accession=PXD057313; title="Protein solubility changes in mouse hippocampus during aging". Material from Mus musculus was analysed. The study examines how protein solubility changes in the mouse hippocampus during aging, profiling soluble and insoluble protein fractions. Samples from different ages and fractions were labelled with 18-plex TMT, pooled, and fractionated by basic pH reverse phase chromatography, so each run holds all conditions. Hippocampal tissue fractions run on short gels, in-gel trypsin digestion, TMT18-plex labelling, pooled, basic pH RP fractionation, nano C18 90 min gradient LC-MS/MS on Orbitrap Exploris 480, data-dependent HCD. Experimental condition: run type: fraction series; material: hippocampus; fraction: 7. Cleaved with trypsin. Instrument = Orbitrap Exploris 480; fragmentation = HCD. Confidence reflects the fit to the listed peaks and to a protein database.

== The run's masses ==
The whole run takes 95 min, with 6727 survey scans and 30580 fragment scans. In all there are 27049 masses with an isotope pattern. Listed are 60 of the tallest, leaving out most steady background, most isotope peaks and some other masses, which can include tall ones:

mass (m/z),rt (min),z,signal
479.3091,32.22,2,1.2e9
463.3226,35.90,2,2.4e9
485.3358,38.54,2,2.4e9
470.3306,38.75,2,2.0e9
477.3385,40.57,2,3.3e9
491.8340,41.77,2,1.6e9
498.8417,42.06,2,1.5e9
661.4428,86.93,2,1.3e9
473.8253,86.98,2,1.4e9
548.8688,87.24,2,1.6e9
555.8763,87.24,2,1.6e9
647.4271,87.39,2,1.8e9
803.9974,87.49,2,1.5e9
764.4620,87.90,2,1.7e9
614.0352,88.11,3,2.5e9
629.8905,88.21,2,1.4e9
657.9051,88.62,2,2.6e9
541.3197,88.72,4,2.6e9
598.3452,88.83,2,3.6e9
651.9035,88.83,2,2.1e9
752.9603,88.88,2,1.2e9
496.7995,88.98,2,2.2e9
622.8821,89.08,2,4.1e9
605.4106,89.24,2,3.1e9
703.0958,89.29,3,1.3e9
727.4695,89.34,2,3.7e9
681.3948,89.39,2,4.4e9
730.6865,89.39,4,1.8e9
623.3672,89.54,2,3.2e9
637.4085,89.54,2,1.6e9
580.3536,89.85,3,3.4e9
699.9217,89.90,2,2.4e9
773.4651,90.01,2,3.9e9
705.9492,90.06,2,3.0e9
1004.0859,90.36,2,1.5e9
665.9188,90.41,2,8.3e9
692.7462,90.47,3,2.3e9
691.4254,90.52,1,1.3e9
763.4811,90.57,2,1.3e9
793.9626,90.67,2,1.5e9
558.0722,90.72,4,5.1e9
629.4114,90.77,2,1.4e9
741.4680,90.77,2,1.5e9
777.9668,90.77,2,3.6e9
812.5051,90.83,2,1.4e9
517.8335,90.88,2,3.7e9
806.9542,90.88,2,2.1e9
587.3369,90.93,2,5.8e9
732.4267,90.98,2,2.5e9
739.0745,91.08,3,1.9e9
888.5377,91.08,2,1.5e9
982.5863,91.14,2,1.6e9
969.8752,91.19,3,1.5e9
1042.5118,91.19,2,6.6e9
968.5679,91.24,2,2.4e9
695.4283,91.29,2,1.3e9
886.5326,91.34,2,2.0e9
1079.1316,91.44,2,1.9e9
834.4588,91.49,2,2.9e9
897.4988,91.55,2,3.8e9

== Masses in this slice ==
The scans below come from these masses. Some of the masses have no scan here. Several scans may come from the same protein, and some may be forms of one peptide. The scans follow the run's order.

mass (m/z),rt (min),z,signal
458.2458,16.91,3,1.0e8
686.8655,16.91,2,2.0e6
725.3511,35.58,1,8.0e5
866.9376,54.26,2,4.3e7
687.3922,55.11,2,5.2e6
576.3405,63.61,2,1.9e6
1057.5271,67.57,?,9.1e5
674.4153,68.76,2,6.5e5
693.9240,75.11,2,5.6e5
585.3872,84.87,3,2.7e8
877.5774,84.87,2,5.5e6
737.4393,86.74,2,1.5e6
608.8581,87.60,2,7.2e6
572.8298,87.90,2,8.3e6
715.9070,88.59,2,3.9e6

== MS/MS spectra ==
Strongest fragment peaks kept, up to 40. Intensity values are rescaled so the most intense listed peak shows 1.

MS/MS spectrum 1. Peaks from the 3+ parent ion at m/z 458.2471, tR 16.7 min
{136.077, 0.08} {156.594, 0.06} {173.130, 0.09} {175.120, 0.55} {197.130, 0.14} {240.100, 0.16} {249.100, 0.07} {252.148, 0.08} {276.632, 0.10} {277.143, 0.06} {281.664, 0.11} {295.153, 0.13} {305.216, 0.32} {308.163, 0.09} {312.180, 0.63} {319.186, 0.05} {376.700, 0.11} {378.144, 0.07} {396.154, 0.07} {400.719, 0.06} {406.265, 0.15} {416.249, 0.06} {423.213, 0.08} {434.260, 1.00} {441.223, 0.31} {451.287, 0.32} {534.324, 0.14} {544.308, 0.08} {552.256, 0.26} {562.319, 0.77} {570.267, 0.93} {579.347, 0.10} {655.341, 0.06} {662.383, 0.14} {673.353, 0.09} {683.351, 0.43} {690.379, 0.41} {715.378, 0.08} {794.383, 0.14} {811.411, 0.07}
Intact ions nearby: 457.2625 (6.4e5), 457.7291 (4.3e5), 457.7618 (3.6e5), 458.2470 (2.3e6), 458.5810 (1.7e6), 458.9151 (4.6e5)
Ions assigned:
| m/z | ion |
|---|---|
| 175.120 | y1 +R |
| 312.180 | y2 +H |
| 156.594 | y2²⁺ |
| 441.223 | y3 +E |
| 570.267 | y4 +E |
| 683.351 | y5 +I |
| 811.411 | y6 +Q |
| 434.260 | b1 +[+304.2071]-E |
| 562.319 | b2 +Q |
| 690.379 | b3 +Q |
| 295.153 | y2-NH3 |
| 423.213 | y3-H2O |
| 552.256 | y4-H2O |
| 276.632 | y4-H2O²⁺ |
| 794.383 | y6-NH3 |
| 544.308 | b2-H2O |
| 673.353 | b3-NH3 |
| 406.265 | a1 |
| 534.324 | a2 |
| 662.383 | a3 |
| 378.144 | int(EEH-H2O) |
| 396.154 | int(EEH) |
| 305.216 | tag ion |
Ranking:
1) [+304.2071]-EQQIEEHR	0.99

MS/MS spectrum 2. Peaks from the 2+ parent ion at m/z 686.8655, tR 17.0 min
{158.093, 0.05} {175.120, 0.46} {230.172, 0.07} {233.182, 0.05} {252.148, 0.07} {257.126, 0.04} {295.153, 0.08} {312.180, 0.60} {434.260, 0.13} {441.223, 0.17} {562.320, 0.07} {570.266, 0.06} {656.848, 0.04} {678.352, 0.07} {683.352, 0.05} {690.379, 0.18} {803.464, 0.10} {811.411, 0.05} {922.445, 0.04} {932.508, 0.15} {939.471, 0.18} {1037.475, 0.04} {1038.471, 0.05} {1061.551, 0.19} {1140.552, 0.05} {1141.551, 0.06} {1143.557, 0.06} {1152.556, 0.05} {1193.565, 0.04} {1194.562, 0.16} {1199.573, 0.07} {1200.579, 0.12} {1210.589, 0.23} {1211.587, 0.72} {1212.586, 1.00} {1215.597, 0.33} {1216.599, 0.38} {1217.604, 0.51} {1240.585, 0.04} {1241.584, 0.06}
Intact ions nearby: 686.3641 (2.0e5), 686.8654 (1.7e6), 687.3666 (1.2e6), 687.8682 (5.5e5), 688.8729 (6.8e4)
Same neutral mass as scan 1, at another charge and at about the same time. The peaks in common include that scan's b2, b3, y1, y2, y3, y4, y5 and y6.
Ions assigned:
| m/z | ion |
|---|---|
| 175.120 | y1 +R |
| 312.180 | y2 +H |
| 441.223 | y3 +E |
| 570.266 | y4 +E |
| 683.352 | y5 +I |
| 811.411 | y6 +Q |
| 939.471 | y7 +Q |
| 434.260 | b1 +[+304.2071]-E |
| 562.320 | b2 +Q |
| 690.379 | b3 +Q |
| 803.464 | b4 +I |
| 932.508 | b5 +E |
| 1061.551 | b6 +E |
| 158.093 | y1-NH3 |
| 295.153 | y2-NH3 |
| 922.445 | y7-NH3 |
| 678.352 | precursor-NH3²⁺ |
Ranking:
1) [+304.2071]-EQQIEEHR	0.99

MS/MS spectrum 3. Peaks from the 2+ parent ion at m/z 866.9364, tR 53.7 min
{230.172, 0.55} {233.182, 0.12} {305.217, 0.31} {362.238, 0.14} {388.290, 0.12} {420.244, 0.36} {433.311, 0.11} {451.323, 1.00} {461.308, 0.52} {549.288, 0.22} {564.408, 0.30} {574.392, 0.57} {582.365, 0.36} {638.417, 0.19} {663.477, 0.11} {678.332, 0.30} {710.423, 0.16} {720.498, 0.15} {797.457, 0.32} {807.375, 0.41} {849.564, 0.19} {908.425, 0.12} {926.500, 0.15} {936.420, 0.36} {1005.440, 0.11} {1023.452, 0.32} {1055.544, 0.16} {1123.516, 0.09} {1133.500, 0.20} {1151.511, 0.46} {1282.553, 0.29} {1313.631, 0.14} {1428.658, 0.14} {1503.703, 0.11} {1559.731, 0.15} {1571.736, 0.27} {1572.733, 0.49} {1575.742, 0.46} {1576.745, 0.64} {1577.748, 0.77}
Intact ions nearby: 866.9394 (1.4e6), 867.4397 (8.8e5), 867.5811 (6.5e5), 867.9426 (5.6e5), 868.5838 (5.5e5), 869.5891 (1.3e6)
Ions assigned:
| m/z | ion |
|---|---|
| 451.323 | y1 +K[+304.2071] |
| 582.365 | y2 +M |
| 710.423 | y3 +Q |
| 797.457 | y4 +S |
| 926.500 | y5 +E |
| 1055.544 | y6 +E |
| 1313.631 | y8 +EE |
| 420.244 | b1 +[+304.2071]-D |
| 549.288 | b2 +E |
| 678.332 | b3 +E |
| 807.375 | b4 +E |
| 936.420 | b5 +E |
| 1023.452 | b6 +S |
| 1151.511 | b7 +Q |
| 1282.553 | b8 +M |
| 433.311 | y1-H2O |
| 1005.440 | b6-H2O |
| 1133.500 | b7-H2O |
| 908.425 | a5 |
| 1123.516 | a7 |
| 305.217 | tag ion |
Ranking:
1) [+304.2071]-DEEEESQMK[+304.2071]	0.99

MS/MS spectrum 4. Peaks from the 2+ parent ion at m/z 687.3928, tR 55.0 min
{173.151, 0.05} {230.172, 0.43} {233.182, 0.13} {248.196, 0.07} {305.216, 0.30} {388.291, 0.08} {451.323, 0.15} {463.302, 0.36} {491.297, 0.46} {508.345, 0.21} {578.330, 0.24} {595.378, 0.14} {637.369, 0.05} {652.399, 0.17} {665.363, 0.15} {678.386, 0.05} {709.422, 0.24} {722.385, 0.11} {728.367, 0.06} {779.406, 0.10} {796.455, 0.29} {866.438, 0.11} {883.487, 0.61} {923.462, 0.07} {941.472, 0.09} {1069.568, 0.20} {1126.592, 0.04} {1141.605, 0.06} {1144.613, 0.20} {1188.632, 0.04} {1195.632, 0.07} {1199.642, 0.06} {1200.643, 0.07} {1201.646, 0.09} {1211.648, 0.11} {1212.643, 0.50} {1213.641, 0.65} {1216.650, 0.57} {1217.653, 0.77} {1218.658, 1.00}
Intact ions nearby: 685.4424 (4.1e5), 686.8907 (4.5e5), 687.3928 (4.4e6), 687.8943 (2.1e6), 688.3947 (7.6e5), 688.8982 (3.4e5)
Ions assigned:
| m/z | ion |
|---|---|
| 451.323 | y1 +K[+304.2071] |
| 508.345 | y2 +G |
| 595.378 | y3 +S |
| 652.399 | y4 +G |
| 709.422 | y5 +G |
| 796.455 | y6 +S |
| 883.487 | y7 +S |
| 491.297 | b1 +[+304.2071]-W |
| 578.330 | b2 +S |
| 665.363 | b3 +S |
| 722.385 | b4 +G |
| 779.406 | b5 +G |
| 866.438 | b6 +S |
| 923.462 | b7 +G |
| 463.302 | a1 |
| 637.369 | a3 |
| 678.386 | precursor-H2O²⁺ |
| 305.216 | tag ion |
Ranking:
1) [+304.2071]-WSSGGSGK[+304.2071]	0.99

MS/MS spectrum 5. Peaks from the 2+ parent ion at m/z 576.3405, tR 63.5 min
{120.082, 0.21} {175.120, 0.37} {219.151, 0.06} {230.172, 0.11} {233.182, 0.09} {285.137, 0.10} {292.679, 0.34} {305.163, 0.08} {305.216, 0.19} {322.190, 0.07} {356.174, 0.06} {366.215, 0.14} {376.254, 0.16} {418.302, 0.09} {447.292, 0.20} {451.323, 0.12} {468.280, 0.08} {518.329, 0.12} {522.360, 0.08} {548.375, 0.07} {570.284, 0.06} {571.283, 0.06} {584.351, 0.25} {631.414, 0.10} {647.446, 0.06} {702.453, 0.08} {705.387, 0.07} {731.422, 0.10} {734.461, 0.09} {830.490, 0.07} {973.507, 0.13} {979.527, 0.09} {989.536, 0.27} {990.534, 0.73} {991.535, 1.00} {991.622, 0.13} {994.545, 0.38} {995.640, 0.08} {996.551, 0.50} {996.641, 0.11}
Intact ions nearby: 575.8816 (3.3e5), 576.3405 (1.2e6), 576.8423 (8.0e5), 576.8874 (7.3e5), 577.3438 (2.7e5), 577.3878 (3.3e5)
Ions assigned:
| m/z | ion |
|---|---|
| 175.120 | y1 +R |
| 322.190 | y2 +F |
| 705.387 | y5 +HFV |
| 376.254 | b1 +[+304.2071]-A |
| 447.292 | b2 +A |
| 584.351 | b3 +H |
| 731.422 | b4 +F |
| 366.215 | b4²⁺ |
| 830.490 | b5 +V |
| 305.163 | y2-NH3 |
| 356.174 | int(AHF) |
| 120.082 | imm. F |
| 305.216 | tag ion |
Ranking:
1) [+304.2071]-AAHFVFR	0.99

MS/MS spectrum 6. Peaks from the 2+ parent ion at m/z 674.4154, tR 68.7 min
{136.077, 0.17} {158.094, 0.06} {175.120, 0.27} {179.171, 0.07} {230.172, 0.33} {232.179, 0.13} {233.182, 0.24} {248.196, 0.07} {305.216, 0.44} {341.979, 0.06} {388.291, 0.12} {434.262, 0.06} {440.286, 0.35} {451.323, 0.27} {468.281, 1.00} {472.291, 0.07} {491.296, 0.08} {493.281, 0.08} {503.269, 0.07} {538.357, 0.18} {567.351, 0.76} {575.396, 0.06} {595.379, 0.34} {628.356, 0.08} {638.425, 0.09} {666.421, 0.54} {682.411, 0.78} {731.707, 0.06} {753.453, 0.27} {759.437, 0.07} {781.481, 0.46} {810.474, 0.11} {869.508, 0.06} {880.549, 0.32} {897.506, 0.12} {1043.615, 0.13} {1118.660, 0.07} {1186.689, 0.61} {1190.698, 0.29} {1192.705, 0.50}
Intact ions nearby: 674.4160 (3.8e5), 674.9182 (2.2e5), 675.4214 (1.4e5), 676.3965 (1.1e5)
Ions assigned:
| m/z | ion |
|---|---|
| 451.323 | y1 +K[+304.2071] |
| 538.357 | y2 +S |
| 595.379 | y3 +G |
| 682.411 | y4 +S |
| 781.481 | y5 +V |
| 880.549 | y6 +V |
| 468.281 | b1 +[+304.2071]-Y |
| 567.351 | b2 +V |
| 666.421 | b3 +V |
| 753.453 | b4 +S |
| 810.474 | b5 +G |
| 897.506 | b6 +S |
| 440.286 | a1 |
| 638.425 | a3 |
| 869.508 | a6 |
| 136.077 | imm. Y |
| 305.216 | tag ion |
Ranking:
1) [+304.2071]-YVVSGSK[+304.2071]	0.99

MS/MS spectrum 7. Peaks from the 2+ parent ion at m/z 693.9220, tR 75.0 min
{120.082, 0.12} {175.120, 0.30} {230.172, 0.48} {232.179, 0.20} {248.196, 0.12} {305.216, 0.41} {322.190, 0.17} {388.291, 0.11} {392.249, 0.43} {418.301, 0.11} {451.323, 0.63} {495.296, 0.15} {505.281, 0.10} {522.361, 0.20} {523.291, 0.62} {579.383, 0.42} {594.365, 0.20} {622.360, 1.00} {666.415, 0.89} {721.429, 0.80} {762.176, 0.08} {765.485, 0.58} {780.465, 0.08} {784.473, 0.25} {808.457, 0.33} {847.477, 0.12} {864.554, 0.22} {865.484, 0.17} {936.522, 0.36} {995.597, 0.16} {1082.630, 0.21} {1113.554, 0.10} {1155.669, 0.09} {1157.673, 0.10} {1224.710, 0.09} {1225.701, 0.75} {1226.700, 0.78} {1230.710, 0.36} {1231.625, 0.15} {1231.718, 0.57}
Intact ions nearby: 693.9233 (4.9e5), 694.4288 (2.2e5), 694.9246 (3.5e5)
Ions assigned:
| m/z | ion |
|---|---|
| 451.323 | y1 +K[+304.2071] |
| 522.361 | y2 +A |
| 579.383 | y3 +G |
| 666.415 | y4 +S |
| 765.485 | y5 +V |
| 864.554 | y6 +V |
| 995.597 | y7 +M |
| 392.249 | b1 +[+304.2071]-S |
| 523.291 | b2 +M |
| 622.360 | b3 +V |
| 721.429 | b4 +V |
| 808.457 | b5 +S |
| 865.484 | b6 +G |
| 936.522 | b7 +A |
| 505.281 | b2-H2O |
| 847.477 | b6-H2O |
| 495.296 | a2 |
| 594.365 | a3 |
| 780.465 | a5 |
| 305.216 | tag ion |
Ranking:
1) [+304.2071]-SMVVSGAK[+304.2071]	0.99

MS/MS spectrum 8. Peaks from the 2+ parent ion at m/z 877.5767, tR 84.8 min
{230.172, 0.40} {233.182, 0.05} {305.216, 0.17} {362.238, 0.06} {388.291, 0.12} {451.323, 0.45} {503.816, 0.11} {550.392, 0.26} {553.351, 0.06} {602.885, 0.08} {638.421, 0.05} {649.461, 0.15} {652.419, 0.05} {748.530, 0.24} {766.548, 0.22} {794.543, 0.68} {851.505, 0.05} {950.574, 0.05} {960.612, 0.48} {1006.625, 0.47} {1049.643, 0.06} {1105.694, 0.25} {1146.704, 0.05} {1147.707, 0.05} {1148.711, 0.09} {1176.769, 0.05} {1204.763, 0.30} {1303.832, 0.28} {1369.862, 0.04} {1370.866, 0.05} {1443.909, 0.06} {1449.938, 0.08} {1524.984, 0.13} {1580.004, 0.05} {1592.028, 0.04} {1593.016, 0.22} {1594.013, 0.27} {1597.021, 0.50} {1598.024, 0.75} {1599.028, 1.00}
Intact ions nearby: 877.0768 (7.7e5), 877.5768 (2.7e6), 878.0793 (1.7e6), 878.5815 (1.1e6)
Ions assigned:
| m/z | ion |
|---|---|
| 451.323 | y1 +K[+304.2071] |
| 550.392 | y2 +V |
| 649.461 | y3 +V |
| 748.530 | y4 +V |
| 960.612 | y6 +PD |
| 362.238 | b1 +[+304.2071]-G |
| 794.543 | b2 +K[+304.2071] |
| 1006.625 | b4 +PD |
| 503.816 | b4²⁺ |
| 1105.694 | b5 +V |
| 553.351 | b5²⁺ |
| 1204.763 | b6 +V |
| 602.885 | b6²⁺ |
| 1303.832 | b7 +V |
| 652.419 | b7²⁺ |
| 766.548 | a2 |
| 1176.769 | a6 |
| 305.216 | tag ion |
Ranking:
1) [+304.2071]-GK[+304.2071]PDVVVK[+304.2071]	0.99

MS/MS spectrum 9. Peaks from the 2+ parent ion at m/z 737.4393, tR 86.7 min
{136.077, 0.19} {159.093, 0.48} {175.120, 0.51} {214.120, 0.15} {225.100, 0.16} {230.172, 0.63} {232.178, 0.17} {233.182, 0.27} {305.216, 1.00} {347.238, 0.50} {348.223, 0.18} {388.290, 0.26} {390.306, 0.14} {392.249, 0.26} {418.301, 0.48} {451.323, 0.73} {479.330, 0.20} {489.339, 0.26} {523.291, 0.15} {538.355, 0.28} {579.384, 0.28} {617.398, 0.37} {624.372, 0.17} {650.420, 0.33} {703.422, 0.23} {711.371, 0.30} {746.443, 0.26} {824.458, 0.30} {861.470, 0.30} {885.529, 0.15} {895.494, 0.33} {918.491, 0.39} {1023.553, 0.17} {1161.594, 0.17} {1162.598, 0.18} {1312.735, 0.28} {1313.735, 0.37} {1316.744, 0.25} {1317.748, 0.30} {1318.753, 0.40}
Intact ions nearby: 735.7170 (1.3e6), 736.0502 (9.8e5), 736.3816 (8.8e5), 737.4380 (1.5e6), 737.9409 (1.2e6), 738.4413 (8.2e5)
Ions assigned:
| m/z | ion |
|---|---|
| 451.323 | y1 +K[+304.2071] |
| 579.384 | y2 +Q |
| 650.420 | y3 +A |
| 392.249 | b1 +[+304.2071]-S |
| 523.291 | b2 +M |
| 711.371 | b4 +TS |
| 824.458 | b5 +L |
| 895.494 | b6 +A |
| 1023.553 | b7 +Q |
| 305.216 | tag ion |
Ranking:
1) [+304.2071]-SMTSLAQK[+304.2071]	0.99

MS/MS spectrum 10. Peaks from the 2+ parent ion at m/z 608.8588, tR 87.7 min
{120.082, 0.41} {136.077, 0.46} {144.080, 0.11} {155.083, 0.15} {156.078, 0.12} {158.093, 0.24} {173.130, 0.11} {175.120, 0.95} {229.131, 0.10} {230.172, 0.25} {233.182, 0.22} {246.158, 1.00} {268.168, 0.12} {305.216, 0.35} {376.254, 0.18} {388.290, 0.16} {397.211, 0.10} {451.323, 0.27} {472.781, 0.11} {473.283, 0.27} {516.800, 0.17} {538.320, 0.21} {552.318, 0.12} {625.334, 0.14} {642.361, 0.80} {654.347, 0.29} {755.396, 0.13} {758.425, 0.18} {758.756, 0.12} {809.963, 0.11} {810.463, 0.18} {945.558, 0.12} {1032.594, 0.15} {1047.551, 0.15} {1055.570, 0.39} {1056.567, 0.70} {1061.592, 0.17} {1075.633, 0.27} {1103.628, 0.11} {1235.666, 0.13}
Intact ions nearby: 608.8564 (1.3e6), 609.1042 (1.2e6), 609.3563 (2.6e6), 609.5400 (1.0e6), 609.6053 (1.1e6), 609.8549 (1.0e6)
Ions assigned:
| m/z | ion |
|---|---|
| 175.120 | y1 +R |
| 473.283 | y5 |
| 158.093 | y1-NH3 |
| 136.077 | imm. Y |
| 305.216 | tag ion |
Ranking:
1) [+304.2071]-YIYAVAGR	0.90

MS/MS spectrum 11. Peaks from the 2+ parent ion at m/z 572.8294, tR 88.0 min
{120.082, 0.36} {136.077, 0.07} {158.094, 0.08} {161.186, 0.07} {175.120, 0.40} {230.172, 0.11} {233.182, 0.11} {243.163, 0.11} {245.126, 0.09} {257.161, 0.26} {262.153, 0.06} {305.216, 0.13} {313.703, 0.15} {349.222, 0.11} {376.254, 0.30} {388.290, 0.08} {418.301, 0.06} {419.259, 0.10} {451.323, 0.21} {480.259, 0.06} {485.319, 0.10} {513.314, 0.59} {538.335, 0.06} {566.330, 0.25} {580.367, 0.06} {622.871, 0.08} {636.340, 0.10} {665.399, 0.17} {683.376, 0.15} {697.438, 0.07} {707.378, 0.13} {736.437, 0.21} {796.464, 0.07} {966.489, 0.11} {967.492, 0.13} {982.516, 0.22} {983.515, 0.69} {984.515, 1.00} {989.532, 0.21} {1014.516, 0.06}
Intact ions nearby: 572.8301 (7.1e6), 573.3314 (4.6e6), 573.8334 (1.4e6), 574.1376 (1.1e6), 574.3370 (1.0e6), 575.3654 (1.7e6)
Ions assigned:
| m/z | ion |
|---|---|
| 175.120 | y1 +R |
| 262.153 | y2 +S |
| 480.259 | y4 +AF |
| 419.259 | b1 +[+304.2071]-N |
| 566.330 | b2 +F |
| 665.399 | b3 +V |
| 736.437 | b4 +A |
| 158.094 | y1-NH3 |
| 245.126 | y2-NH3 |
| 538.335 | a2 |
| 120.082 | imm. F |
| 305.216 | tag ion |
Ranking:
1) [+304.2071]-NFVAFSR	0.99

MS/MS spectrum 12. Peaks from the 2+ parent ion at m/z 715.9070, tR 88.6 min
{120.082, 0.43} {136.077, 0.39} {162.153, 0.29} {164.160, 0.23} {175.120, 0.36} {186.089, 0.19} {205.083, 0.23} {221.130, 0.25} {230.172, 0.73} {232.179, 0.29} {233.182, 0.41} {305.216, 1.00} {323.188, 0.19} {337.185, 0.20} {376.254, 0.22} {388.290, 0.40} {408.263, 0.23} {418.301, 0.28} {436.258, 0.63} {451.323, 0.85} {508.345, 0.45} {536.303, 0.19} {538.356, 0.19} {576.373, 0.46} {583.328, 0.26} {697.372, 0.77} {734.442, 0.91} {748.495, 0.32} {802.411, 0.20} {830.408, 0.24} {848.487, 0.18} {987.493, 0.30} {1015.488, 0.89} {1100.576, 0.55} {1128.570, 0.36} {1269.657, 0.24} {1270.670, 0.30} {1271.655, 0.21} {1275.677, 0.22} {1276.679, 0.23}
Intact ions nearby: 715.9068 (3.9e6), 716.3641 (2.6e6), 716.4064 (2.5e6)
Ions assigned:
| m/z | ion |
|---|---|
| 451.323 | y1 +K[+304.2071] |
| 508.345 | y2 +G |
| 734.442 | y4 +PE |
| 848.487 | y5 +N |
| 436.258 | b1 +[+304.2071]-M |
| 583.328 | b2 +F |
| 697.372 | b3 +N |
| 408.263 | a1 |
| 120.082 | imm. F |
| 305.216 | tag ion |
Ranking:
1) [+304.2071]-MFNPEGK[+304.2071]	0.98

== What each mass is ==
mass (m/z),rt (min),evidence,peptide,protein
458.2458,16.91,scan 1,[+304.2071]-EQQIEEHR,Dbn1
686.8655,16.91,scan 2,[+304.2071]-EQQIEEHR,Dbn1
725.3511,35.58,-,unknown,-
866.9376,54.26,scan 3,[+304.2071]-DEEEESQMK[+304.2071],Dbn1
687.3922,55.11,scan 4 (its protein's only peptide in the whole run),[+304.2071]-WSSGGSGK[+304.2071],Get4 (rests on one peptide)
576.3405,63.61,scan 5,[+304.2071]-AAHFVFR,Ncam1
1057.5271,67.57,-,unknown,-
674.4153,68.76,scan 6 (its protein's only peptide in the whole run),[+304.2071]-YVVSGSK[+304.2071],Pak1ip1 (rests on one peptide)
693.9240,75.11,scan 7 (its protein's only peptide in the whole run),[+304.2071]-SMVVSGAK[+304.2071],Polr2a (rests on one peptide)
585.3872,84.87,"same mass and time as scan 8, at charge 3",[+304.2071]-GK[+304.2071]PDVVVK[+304.2071],Acat1
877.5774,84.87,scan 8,[+304.2071]-GK[+304.2071]PDVVVK[+304.2071],Acat1
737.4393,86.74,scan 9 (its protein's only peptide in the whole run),[+304.2071]-SMTSLAQK[+304.2071],Dmxl1 (rests on one peptide)
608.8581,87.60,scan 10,[+304.2071]-YIYAVAGR,Klhl22
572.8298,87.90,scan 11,[+304.2071]-NFVAFSR,Klhl22
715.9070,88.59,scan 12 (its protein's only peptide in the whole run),[+304.2071]-MFNPEGK[+304.2071],Gtf3c4 (rests on one peptide)

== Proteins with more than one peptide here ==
- Scans 1, 2 and 3: 2 peptides of Drebrin (Dbn1, Q9QXS6). These scans cover residues 229-236 and 262-270 of its 706 residues.
- Scans 10 and 11: 2 peptides of Kelch-like protein 22 (Klhl22, Q99JN2). These scans cover residues 178-184 and 400-407 of its 634 residues.